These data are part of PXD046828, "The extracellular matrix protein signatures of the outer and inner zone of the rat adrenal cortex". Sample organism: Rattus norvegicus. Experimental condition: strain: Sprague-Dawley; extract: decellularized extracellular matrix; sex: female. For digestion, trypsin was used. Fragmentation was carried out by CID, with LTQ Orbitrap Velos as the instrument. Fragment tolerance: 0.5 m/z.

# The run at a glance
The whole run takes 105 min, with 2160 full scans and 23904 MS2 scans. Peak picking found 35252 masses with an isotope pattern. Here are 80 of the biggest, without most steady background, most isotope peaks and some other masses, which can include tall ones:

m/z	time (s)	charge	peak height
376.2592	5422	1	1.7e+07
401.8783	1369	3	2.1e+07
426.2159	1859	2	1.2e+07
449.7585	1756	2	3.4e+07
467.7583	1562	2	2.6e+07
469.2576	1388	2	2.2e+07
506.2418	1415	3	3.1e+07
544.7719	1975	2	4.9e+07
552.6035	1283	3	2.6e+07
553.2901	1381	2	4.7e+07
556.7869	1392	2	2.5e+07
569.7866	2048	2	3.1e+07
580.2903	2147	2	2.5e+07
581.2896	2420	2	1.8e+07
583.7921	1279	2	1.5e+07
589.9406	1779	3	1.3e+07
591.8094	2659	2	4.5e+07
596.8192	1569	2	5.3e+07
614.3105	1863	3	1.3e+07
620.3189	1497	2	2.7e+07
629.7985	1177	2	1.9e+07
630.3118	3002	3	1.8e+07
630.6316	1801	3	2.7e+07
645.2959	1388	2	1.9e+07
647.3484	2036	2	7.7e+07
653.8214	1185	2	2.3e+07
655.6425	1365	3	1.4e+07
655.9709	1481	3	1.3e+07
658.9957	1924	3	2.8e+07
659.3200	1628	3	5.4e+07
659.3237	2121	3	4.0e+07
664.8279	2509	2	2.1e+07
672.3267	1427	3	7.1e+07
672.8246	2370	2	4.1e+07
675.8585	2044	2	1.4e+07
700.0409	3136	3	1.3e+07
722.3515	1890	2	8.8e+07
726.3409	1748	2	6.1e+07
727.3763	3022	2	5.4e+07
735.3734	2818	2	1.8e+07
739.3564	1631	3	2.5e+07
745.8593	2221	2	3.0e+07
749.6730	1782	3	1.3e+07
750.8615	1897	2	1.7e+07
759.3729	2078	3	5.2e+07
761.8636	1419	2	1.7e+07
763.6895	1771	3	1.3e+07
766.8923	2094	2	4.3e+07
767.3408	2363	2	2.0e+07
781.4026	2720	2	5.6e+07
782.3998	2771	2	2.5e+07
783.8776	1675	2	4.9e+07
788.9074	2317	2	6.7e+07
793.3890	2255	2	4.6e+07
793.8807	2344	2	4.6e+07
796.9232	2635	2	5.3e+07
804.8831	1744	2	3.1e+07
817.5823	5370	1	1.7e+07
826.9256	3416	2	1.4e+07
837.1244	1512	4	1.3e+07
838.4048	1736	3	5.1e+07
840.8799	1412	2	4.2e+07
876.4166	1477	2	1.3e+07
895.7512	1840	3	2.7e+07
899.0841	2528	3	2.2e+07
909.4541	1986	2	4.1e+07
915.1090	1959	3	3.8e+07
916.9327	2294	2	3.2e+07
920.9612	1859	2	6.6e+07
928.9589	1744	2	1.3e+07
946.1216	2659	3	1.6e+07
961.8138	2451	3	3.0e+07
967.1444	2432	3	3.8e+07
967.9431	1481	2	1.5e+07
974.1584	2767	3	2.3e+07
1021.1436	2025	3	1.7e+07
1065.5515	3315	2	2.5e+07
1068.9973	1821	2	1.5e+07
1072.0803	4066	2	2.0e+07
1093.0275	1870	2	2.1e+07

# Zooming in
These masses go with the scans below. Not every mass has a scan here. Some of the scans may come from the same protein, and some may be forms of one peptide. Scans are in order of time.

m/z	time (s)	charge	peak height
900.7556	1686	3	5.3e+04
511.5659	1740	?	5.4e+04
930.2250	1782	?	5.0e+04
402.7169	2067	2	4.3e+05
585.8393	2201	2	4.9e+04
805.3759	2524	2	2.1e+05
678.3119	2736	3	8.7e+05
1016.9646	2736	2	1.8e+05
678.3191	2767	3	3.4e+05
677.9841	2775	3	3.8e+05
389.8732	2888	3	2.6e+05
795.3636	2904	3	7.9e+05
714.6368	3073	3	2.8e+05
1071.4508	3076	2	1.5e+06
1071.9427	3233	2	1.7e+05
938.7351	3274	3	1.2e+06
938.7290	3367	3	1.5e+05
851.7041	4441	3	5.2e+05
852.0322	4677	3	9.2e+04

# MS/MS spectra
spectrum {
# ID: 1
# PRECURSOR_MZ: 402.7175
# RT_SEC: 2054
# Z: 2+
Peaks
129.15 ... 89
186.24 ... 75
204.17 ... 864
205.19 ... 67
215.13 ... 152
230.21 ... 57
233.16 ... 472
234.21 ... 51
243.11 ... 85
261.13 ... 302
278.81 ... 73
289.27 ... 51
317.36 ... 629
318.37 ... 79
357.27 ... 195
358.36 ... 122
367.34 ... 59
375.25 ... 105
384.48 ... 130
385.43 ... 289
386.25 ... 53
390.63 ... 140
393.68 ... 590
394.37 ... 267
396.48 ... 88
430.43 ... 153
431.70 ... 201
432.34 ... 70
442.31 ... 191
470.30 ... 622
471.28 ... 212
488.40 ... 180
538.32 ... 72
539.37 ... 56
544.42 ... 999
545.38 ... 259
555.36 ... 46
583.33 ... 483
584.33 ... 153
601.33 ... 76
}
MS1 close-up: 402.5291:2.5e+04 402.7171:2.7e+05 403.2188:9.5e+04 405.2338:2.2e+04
Ranking:
* C[Carbamidomethyl]VN[Deamidated]LIGK [0.65]
Matched peaks: 204.17 y2 | 317.36 y3 | 430.43 y4 | 545.38 y5 | 375.25 b3 | 488.40 b4 | 601.33 b5 | 129.15 y1-H2O | 186.24 y2-H2O | 357.27 b3-H2O | 470.30 b4-H2O | 393.68 p-H2O^2

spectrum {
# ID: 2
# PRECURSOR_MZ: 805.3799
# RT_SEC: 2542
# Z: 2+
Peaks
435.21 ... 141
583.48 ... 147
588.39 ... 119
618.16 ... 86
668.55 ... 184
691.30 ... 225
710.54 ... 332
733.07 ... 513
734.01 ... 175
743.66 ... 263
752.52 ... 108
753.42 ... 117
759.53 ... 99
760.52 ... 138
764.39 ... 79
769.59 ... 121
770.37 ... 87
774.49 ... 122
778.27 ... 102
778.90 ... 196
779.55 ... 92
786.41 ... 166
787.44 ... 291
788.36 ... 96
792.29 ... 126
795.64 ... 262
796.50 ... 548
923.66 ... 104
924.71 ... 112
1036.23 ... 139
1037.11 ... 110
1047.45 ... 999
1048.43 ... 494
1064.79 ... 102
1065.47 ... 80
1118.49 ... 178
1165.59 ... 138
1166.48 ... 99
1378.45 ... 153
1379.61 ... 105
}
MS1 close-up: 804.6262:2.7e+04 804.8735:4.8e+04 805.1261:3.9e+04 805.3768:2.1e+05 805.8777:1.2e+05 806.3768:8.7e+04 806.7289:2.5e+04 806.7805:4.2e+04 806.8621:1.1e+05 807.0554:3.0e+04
Ranking:
* C[Carbamidomethyl]IC[Carbamidomethyl]KPGFQ[Deamidated]LASDGR [0.25]
* C[Carbamidomethyl]IC[Carbamidomethyl]KPGFQLASDGR as its M+1 isotope [0.10]
Deamidation and a 13C precursor both add about 1 Da.
Matched peaks, assuming the first: 618.16 y6 | 1378.45 b12 | 796.50 p-H2O^2 | 1379.61 b12 M+1

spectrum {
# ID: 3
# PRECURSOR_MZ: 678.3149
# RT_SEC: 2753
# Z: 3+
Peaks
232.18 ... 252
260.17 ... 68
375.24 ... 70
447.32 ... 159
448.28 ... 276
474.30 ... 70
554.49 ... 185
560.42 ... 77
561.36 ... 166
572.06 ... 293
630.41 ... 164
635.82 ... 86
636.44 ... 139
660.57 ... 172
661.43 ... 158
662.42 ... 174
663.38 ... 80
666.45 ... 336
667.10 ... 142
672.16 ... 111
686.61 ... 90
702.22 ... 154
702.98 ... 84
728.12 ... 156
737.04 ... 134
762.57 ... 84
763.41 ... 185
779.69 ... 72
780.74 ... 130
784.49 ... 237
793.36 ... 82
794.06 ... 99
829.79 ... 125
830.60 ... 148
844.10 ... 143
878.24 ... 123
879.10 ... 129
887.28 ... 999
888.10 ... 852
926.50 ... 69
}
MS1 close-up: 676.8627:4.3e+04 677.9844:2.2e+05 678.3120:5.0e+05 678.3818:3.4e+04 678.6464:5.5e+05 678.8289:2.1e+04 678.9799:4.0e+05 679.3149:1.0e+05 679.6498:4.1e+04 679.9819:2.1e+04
Ranking:
* C[Carbamidomethyl]VDVRPGYC[Carbamidomethyl]YTTLTN[Deamidated]GR [0.95]
Matched peaks: 232.18 y2 | 448.28 y4 | 561.36 y5 | 662.42 y6 | 763.41 y7 | 926.50 y8 | 780.74 y13^2 | 887.28 y15^2 | 260.17 b2 | 375.24 b3 | 630.41 b5 | 554.49 b9^2 | 635.82 b10^2 | 686.61 b11^2 | 737.04 b12^2 | 793.36 b13^2 | 844.10 b14^2 | 728.12 b12-H2O^2 | 784.49 b7 or b13-H2O^2 | 663.38 y6 M+1

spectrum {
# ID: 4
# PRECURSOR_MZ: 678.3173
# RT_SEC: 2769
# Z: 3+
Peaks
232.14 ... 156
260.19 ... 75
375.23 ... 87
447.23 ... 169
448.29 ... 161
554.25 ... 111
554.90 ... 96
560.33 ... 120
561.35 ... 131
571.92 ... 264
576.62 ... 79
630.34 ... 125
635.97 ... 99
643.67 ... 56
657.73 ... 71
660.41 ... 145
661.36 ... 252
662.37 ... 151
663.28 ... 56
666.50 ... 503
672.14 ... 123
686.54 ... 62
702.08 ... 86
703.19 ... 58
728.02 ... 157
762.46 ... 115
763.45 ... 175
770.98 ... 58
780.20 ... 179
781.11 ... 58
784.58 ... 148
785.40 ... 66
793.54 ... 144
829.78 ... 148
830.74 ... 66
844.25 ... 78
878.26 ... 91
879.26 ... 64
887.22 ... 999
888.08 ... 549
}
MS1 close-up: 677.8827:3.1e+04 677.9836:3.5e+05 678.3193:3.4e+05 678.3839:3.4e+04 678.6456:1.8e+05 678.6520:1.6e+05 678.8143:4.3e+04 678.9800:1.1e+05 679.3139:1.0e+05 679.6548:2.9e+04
Same precursor as scan 3 and at about the same time. The peaks in common include scan 3's b10^2, b11^2, b13^2, y4, y5, y6, y7 and y15^2.
Ranking:
* C[Carbamidomethyl]VDVRPGYC[Carbamidomethyl]YTTLTN[Deamidated]GR [0.65]
* C[Carbamidomethyl]VDVRPGYC[Carbamidomethyl]YTTLTNGR as its M+1 isotope [0.20]
Deamidation and a 13C precursor both add about 1 Da.
Matched peaks, assuming the first: 448.29 y4 | 561.35 y5 | 662.37 y6 | 763.45 y7 | 887.22 y15^2 | 260.19 b2 | 375.23 b3 | 630.34 b5 | 554.25 b9^2 | 635.97 b10^2 | 686.54 b11^2 | 793.54 b13^2 | 728.02 b12-H2O^2 | 232.14 y2 or a2 | 784.58 b13-H2O^2 or b7 | 663.28 y6 M+1

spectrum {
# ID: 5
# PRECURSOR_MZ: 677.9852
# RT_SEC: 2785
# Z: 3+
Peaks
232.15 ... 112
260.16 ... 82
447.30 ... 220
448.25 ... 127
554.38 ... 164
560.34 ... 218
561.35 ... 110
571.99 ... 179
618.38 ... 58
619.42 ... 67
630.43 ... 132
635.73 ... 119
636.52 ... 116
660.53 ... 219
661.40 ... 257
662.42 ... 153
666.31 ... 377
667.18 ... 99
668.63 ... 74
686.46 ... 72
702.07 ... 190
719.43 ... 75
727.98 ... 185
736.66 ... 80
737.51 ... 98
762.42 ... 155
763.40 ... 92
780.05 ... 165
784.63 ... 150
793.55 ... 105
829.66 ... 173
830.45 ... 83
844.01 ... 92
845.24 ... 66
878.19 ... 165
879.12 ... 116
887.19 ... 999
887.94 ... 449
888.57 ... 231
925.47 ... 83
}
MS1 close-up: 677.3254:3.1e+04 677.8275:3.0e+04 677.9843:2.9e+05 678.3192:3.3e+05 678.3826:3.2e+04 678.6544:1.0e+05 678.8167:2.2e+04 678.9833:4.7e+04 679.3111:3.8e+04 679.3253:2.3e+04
Relative to scan 3, this peptide measures about 0.99 Da lighter. The peaks in common include scan 3's b5, b9^2, b10^2, b11^2, b13^2, b14^2, y2 and y15^2.
Ranking:
* C[Carbamidomethyl]VDVRPGYC[Carbamidomethyl]YTTLTNGR [0.99]
Matched peaks: 232.15 y2 | 447.30 y4 | 560.34 y5 | 661.40 y6 | 762.42 y7 | 925.47 y8 | 702.07 y12^2 | 780.05 y13^2 | 829.66 y14^2 | 887.19 y15^2 | 260.16 b2 | 630.43 b5 | 554.38 b9^2 | 635.73 b10^2 | 686.46 b11^2 | 793.55 b13^2 | 844.01 b14^2 | 727.98 b12-H2O^2 | 763.40 y7 M+1

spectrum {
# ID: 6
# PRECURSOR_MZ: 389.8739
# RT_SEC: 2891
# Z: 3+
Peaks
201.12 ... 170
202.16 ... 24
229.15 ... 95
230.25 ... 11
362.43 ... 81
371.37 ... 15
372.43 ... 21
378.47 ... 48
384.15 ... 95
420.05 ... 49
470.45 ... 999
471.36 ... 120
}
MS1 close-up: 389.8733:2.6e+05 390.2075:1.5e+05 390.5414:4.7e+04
Ranking:
* DITN[Deamidated]GKPFFK [0.65]
Matched peaks: 362.43 y6^2 | 420.05 y7^2 | 470.45 y8^2 | 229.15 b2 | 201.12 a2 | 384.15 p-H2O^3

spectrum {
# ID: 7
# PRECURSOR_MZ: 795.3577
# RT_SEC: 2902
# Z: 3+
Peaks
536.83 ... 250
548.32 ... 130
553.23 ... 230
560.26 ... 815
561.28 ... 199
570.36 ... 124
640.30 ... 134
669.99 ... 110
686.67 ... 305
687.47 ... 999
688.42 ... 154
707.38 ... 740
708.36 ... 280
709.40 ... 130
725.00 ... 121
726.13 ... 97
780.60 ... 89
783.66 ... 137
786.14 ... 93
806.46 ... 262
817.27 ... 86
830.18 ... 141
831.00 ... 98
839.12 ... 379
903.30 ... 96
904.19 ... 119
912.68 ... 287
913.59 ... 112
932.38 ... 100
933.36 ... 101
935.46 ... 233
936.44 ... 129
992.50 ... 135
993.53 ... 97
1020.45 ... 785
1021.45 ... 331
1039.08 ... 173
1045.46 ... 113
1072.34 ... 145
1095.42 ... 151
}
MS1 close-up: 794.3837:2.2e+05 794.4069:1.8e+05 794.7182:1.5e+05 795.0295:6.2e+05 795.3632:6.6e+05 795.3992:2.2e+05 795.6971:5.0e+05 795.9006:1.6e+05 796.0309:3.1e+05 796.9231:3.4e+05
Ranking:
* IKGTQC[Carbamidomethyl]EDIN[Deamidated]EC[Carbamidomethyl]EVFPGVC[Carbamidomethyl]K [0.55]
* IKGTQC[Carbamidomethyl]EDINEC[Carbamidomethyl]EVFPGVC[Carbamidomethyl]K as its M+1 isotope [0.35]
* IKGTQ[Deamidated]C[Carbamidomethyl]EDINEC[Carbamidomethyl]EVFPGVC[Carbamidomethyl]K [0.05]
Matched peaks, assuming the first: 560.26 y5 | 707.38 y6 | 806.46 y7 | 935.46 y8 | 1095.42 y9 | 548.32 y9^2 | 932.38 b8 | 1045.46 b9 | 839.12 b14^2 | 561.28 y5 M+1 | 708.36 y6 M+1 | 936.44 y8 M+1

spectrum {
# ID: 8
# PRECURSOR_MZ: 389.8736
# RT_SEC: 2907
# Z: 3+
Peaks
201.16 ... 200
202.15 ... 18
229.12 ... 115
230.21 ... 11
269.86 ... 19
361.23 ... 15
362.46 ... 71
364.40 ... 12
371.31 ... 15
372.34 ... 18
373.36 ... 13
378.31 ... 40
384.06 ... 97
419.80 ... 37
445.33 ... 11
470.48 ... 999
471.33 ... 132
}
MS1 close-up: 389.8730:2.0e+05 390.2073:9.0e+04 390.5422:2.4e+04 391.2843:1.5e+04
Ranking:
* DITN[Deamidated]GKPFFK [0.95]
Matched peaks: 362.46 y6^2 | 419.80 y7^2 | 470.48 y8^2 | 229.12 b2 | 201.16 a2 | 384.06 p-H2O^3

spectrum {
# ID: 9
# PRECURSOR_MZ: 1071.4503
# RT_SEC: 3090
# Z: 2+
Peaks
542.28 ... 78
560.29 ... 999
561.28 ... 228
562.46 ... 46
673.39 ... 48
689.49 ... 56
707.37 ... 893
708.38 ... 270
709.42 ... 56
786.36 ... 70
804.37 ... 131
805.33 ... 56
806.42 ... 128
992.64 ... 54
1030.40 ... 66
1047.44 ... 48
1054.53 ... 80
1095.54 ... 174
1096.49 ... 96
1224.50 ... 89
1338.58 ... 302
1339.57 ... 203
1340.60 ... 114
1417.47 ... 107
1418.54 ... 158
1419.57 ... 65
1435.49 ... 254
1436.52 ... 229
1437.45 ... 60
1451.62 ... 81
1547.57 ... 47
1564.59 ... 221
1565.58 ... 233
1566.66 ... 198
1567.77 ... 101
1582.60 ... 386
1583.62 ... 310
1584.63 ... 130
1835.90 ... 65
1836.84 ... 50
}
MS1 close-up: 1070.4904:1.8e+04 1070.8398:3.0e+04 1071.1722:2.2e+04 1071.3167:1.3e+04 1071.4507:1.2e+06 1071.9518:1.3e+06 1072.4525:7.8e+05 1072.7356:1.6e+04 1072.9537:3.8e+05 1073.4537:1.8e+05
Ranking:
* GTQC[Carbamidomethyl]EDINEC[Carbamidomethyl]EVFPGVC[Carbamidomethyl]K [0.99]
Matched peaks: 560.29 y5 | 707.37 y6 | 806.42 y7 | 1095.54 y9 | 1224.50 y10 | 1338.58 y11 | 1451.62 y12 | 1566.66 y13 | 992.64 y16^2 | 804.37 b7 | 1047.44 b9 | 1435.49 b12 | 1582.60 b13 | 1835.90 b16 | 542.28 y5-H2O | 673.39 b6-H2O | 786.36 b7-H2O | 1030.40 b9-NH3 | 1417.47 b12-H2O | 1418.54 b12-NH3 | 1564.59 b13-H2O | 1565.58 b13-NH3 | 561.28 y5 M+1 | 708.38 y6 M+1 | 805.33 b7 M+1 | 1096.49 y9 M+1 | 1339.57 y11 M+1 | 1419.57 b12-NH3 M+1 | 1436.52 b12 M+1 | 1567.77 y13 M+1 | 1583.62 b13 M+1 | 1836.84 b16 M+1

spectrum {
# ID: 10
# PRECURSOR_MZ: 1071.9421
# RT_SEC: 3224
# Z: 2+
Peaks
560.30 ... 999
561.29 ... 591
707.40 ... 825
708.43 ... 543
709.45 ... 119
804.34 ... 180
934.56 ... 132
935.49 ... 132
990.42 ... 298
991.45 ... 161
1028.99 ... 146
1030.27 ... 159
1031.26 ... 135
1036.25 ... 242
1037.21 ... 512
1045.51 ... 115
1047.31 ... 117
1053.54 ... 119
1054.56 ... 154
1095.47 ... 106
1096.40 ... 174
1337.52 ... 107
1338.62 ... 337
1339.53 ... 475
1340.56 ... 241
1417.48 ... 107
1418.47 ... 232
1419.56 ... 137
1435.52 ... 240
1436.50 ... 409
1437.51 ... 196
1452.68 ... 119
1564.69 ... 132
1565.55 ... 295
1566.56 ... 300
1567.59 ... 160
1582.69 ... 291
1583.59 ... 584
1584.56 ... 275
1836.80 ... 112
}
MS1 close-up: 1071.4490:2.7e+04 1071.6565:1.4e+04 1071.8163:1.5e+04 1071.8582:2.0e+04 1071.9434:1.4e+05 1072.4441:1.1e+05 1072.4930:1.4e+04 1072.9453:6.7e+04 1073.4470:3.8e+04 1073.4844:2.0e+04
Against scan 9, the neutral mass is about 0.98 Da heavier. The peaks in common include that scan's b7, y5, y6 and y9.
Ranking:
* GTQC[Carbamidomethyl]EDIN[Deamidated]EC[Carbamidomethyl]EVFPGVC[Carbamidomethyl]K [0.95]
Matched peaks: 560.30 y5 | 707.40 y6 | 935.49 y8 | 1095.47 y9 | 1339.53 y11 | 1452.68 y12 | 804.34 b7 | 1337.52 b11 | 1436.50 b12 | 1583.59 b13 | 1836.80 b16 | 1435.52 y12-NH3 | 1030.27 b9-H2O | 1418.47 b12-H2O | 1565.55 b13-H2O | 1340.56 y11 M+1 | 1419.56 b12-H2O M+1 | 1437.51 b12 M+1 | 1566.56 b13-H2O M+1 | 1584.56 b13 M+1

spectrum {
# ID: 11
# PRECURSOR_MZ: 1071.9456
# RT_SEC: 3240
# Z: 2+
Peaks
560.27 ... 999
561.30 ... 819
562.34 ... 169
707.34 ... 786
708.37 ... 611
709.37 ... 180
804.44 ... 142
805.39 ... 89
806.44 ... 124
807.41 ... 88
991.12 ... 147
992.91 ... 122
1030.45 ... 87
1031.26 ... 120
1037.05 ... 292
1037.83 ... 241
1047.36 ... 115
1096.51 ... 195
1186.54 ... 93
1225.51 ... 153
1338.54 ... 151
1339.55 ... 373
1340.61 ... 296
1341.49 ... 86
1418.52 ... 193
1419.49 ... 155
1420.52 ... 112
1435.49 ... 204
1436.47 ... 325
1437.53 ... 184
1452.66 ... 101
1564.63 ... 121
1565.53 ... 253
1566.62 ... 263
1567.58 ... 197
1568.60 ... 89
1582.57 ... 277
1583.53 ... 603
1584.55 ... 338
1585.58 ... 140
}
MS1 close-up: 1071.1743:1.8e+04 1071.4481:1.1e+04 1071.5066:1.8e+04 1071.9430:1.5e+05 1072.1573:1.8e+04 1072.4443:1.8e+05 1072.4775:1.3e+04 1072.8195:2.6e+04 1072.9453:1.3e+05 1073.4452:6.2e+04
Ranking: none found

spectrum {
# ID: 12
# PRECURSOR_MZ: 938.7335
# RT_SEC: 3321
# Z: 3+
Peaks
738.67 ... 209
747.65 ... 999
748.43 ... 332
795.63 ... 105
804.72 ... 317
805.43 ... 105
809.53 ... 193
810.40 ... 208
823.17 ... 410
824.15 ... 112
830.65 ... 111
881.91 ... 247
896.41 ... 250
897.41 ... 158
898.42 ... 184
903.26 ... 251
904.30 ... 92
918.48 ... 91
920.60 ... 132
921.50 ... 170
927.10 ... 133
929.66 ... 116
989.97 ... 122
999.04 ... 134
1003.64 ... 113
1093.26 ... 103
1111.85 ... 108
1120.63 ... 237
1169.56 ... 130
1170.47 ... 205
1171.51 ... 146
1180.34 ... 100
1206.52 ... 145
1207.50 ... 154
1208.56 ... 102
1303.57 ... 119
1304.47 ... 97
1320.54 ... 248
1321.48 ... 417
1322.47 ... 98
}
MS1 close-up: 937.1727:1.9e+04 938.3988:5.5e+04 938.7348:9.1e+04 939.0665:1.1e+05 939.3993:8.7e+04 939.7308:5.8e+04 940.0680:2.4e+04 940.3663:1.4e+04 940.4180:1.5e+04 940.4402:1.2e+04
Ranking:
* TC[Carbamidomethyl]VDVNEC[Carbamidomethyl]DLN[Deamidated]PNIC[Carbamidomethyl]LSGTC[Carbamidomethyl]ENTK [0.60]
* TC[Carbamidomethyl]VDVNEC[Carbamidomethyl]DLNPN[Deamidated]IC[Carbamidomethyl]LSGTC[Carbamidomethyl]ENTK [0.10]
These differ only in where the modification sits.
Matched peaks, assuming the first: 809.53 y7 | 896.41 y8 | 1169.56 y10 | 747.65 y13^2 | 804.72 y14^2 | 999.04 y17^2 | 1120.63 y19^2 | 1206.52 b10 | 1321.48 b11 | 823.17 b14^2 | 1003.64 b17^2 | 1303.57 b11-H2O | 897.41 y8 M+1 | 1322.47 b11 M+1

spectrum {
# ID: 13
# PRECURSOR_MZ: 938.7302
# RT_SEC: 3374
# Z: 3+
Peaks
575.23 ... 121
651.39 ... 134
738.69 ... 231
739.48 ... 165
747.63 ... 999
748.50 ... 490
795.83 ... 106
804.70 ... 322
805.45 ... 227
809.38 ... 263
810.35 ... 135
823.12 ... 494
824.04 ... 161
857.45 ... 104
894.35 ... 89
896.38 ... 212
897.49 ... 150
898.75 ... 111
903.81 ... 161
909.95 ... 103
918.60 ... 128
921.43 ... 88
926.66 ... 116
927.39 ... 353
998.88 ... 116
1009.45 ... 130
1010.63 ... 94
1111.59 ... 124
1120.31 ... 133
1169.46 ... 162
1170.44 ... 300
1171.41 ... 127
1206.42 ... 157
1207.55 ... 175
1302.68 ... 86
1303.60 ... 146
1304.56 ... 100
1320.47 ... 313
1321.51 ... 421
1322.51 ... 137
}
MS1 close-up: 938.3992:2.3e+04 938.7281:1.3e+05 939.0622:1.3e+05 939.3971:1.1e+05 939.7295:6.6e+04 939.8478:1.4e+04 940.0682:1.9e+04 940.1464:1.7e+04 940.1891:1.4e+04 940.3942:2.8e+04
Ranking:
* TC[Carbamidomethyl]VDVNEC[Carbamidomethyl]DLN[Deamidated]PNIC[Carbamidomethyl]LSGTC[Carbamidomethyl]ENTK [0.50]
* TC[Carbamidomethyl]VDVNEC[Carbamidomethyl]DLNPN[Deamidated]IC[Carbamidomethyl]LSGTC[Carbamidomethyl]ENTK [0.25]
* TC[Carbamidomethyl]VDVN[Deamidated]EC[Carbamidomethyl]DLNPNIC[Carbamidomethyl]LSGTC[Carbamidomethyl]ENTK [0.10]
These differ only in where the modification sits.
Matched peaks, assuming the first: 651.39 y5 | 809.38 y7 | 896.38 y8 | 1009.45 y9 | 1169.46 y10 | 747.63 y13^2 | 804.70 y14^2 | 998.88 y17^2 | 1170.44 y20^2 | 575.23 b5 | 1206.42 b10 | 1321.51 b11 | 823.12 b14^2 | 903.81 b15^2 | 795.83 y14-H2O^2 | 909.95 y16-H2O^2 | 1111.59 y19-H2O^2 | 894.35 b15-H2O^2 | 810.35 y7 M+1 | 897.49 y8 M+1 | 1010.63 y9 M+1 | 1322.51 b11 M+1

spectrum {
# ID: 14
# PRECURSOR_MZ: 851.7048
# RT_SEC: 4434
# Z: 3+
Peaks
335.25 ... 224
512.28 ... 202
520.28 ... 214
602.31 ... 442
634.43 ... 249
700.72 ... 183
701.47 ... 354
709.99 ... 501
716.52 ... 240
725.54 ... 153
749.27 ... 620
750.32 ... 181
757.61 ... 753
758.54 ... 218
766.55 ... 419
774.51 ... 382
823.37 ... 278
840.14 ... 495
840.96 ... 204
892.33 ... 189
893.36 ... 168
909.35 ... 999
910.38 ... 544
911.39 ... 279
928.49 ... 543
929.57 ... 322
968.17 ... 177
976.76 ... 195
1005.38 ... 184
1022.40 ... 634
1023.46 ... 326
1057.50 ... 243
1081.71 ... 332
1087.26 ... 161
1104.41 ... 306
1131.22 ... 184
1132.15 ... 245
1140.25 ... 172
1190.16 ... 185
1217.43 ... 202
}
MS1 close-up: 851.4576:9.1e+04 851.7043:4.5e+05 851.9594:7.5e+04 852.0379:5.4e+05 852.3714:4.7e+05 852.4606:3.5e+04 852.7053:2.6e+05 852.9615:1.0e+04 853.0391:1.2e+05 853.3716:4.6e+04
Ranking:
* NC[Carbamidomethyl]VDINEC[Carbamidomethyl]VLNSLLC[Carbamidomethyl]DNGQC[Carbamidomethyl]R [0.99]
Matched peaks: 335.25 y2 | 520.28 y4 | 634.43 y5 | 749.27 y6 | 909.35 y7 | 1022.40 y8 | 725.54 y12^2 | 976.76 y16^2 | 1140.25 y19^2 | 602.31 b5 | 1005.38 b8 | 1104.41 b9 | 1217.43 b10 | 709.99 b12^2 | 766.55 b13^2 | 823.37 b14^2 | 1190.16 b20^2 | 892.33 y7-NH3 | 1131.22 y19-H2O^2 | 757.61 b13-H2O^2 | 716.52 b6 or y12-H2O^2 | 750.32 y6 M+1 | 910.38 y7 M+1 | 1023.46 y8 M+1

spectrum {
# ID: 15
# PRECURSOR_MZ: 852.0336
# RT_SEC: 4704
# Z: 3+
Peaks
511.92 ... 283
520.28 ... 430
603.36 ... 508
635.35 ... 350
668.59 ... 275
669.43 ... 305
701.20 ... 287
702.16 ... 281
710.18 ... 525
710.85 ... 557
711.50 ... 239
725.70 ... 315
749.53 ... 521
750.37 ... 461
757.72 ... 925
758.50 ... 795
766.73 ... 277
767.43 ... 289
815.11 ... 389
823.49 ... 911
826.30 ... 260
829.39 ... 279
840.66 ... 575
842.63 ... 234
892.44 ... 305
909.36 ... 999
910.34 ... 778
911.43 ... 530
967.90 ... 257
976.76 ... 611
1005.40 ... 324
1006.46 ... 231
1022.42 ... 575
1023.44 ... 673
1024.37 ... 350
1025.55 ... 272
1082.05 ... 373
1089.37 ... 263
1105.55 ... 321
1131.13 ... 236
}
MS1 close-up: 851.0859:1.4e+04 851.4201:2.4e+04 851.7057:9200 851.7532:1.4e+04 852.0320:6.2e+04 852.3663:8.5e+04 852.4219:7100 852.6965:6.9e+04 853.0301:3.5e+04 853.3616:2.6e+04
Ranking:
* N[Deamidated]C[Carbamidomethyl]VDINEC[Carbamidomethyl]VLNSLLC[Carbamidomethyl]DNGQC[Carbamidomethyl]R [0.35]
* NC[Carbamidomethyl]VDIN[Deamidated]EC[Carbamidomethyl]VLNSLLC[Carbamidomethyl]DNGQC[Carbamidomethyl]R [0.30]
* NC[Carbamidomethyl]VDINEC[Carbamidomethyl]VLNSLLC[Carbamidomethyl]DN[Deamidated]GQC[Carbamidomethyl]R [0.15]
* NC[Carbamidomethyl]VDINEC[Carbamidomethyl]VLN[Deamidated]SLLC[Carbamidomethyl]DNGQC[Carbamidomethyl]R [0.05]
These differ only in where the modification sits.
Matched peaks, assuming the first: 520.28 y4 | 909.36 y7 | 1022.42 y8 | 511.92 y8^2 | 725.70 y12^2 | 976.76 y16^2 | 603.36 b5 | 1105.55 b9 | 823.49 b14^2 | 1131.13 y19-H2O^2 | 829.39 b7-NH3 | 766.73 b13^2 or y13-NH3^2

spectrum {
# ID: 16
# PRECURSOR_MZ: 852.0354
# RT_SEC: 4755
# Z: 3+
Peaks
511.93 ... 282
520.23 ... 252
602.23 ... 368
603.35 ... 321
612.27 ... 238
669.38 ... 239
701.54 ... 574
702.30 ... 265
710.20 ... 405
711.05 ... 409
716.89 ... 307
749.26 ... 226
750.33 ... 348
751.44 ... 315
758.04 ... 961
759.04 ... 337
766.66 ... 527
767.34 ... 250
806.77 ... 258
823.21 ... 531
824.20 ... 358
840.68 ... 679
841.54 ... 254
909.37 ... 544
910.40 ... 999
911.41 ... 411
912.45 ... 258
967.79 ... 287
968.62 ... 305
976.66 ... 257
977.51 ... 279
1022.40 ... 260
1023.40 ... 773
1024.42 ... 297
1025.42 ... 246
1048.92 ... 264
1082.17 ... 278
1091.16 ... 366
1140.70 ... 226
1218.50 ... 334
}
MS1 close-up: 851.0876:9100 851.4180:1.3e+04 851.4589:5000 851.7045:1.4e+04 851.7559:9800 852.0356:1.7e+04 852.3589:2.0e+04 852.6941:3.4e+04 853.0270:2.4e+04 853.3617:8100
Against scan 14, this peptide measures about 0.99 Da heavier. Recurring here: scan 14's b5, b12^2, b13^2, b14^2, y4 and y19^2.
Ranking:
* NC[Carbamidomethyl]VDINEC[Carbamidomethyl]VLNSLLC[Carbamidomethyl]DN[Deamidated]GQC[Carbamidomethyl]R [0.50]
* NC[Carbamidomethyl]VDIN[Deamidated]EC[Carbamidomethyl]VLNSLLC[Carbamidomethyl]DNGQC[Carbamidomethyl]R [0.15]
* N[Deamidated]C[Carbamidomethyl]VDINEC[Carbamidomethyl]VLNSLLC[Carbamidomethyl]DNGQC[Carbamidomethyl]R [0.10]
* NC[Carbamidomethyl]VDINEC[Carbamidomethyl]VLN[Deamidated]SLLC[Carbamidomethyl]DNGQC[Carbamidomethyl]R [0.05]
These differ only in where the modification sits.
Matched peaks, assuming the first: 520.23 y4 | 750.33 y6 | 910.40 y7 | 1023.40 y8 | 612.27 y10^2 | 669.38 y11^2 | 1091.16 y18^2 | 1140.70 y19^2 | 602.23 b5 | 710.20 b12^2 | 766.66 b13^2 | 823.21 b14^2 | 1082.17 y18-H2O^2 | 911.41 y7 M+1 | 1024.42 y8 M+1

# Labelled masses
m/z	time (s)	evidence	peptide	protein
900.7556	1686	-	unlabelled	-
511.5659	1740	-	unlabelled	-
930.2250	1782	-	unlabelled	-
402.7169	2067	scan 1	C[Carbamidomethyl]VN[Deamidated]LIGK (uncertain)	Fbn1, if the peptide is right
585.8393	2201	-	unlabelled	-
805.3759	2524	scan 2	C[Carbamidomethyl]IC[Carbamidomethyl]KPGFQ[Deamidated]LASDGR (only a guess)	Fbn1, if the peptide is right
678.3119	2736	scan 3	C[Carbamidomethyl]VDVRPGYC[Carbamidomethyl]YTTLTN[Deamidated]GR	Fbn1
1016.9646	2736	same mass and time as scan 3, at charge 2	C[Carbamidomethyl]VDVRPGYC[Carbamidomethyl]YTTLTN[Deamidated]GR	Fbn1
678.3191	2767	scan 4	C[Carbamidomethyl]VDVRPGYC[Carbamidomethyl]YTTLTN[Deamidated]GR (uncertain)	Fbn1
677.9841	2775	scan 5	C[Carbamidomethyl]VDVRPGYC[Carbamidomethyl]YTTLTNGR	Fbn1
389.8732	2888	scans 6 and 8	DITN[Deamidated]GKPFFK	Fbn1
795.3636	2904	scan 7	IKGTQC[Carbamidomethyl]EDIN[Deamidated]EC[Carbamidomethyl]EVFPGVC[Carbamidomethyl]K (modification uncertain)	Fbn1
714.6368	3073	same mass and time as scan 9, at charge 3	GTQC[Carbamidomethyl]EDINEC[Carbamidomethyl]EVFPGVC[Carbamidomethyl]K	Fbn1
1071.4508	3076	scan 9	GTQC[Carbamidomethyl]EDINEC[Carbamidomethyl]EVFPGVC[Carbamidomethyl]K	Fbn1
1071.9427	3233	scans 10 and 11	GTQC[Carbamidomethyl]EDIN[Deamidated]EC[Carbamidomethyl]EVFPGVC[Carbamidomethyl]K	Fbn1
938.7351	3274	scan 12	TC[Carbamidomethyl]VDVNEC[Carbamidomethyl]DLN[Deamidated]PNIC[Carbamidomethyl]LSGTC[Carbamidomethyl]ENTK (uncertain)	Fbn1, if the peptide is right
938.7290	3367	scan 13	TC[Carbamidomethyl]VDVNEC[Carbamidomethyl]DLN[Deamidated]PNIC[Carbamidomethyl]LSGTC[Carbamidomethyl]ENTK (site uncertain)	Fbn1
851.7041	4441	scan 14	NC[Carbamidomethyl]VDINEC[Carbamidomethyl]VLNSLLC[Carbamidomethyl]DNGQC[Carbamidomethyl]R	Fbn1
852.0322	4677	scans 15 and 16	NC[Carbamidomethyl]VDINEC[Carbamidomethyl]VLNSLLC[Carbamidomethyl]DN[Deamidated]GQC[Carbamidomethyl]R (site uncertain)	Fbn1

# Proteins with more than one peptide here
- Scans 3, 4, 5, 7, 8, 9, 10, 13, 14, 15 and 16: 6 peptides of Fibrillin-1 (Fbn1, A6HPX0). These scans cover residues 328-344, 763-783, 904-923, 1019-1028 and 1278-1301 of its 2872 residues. Scans 1, 2, 6 and 12 may belong here too.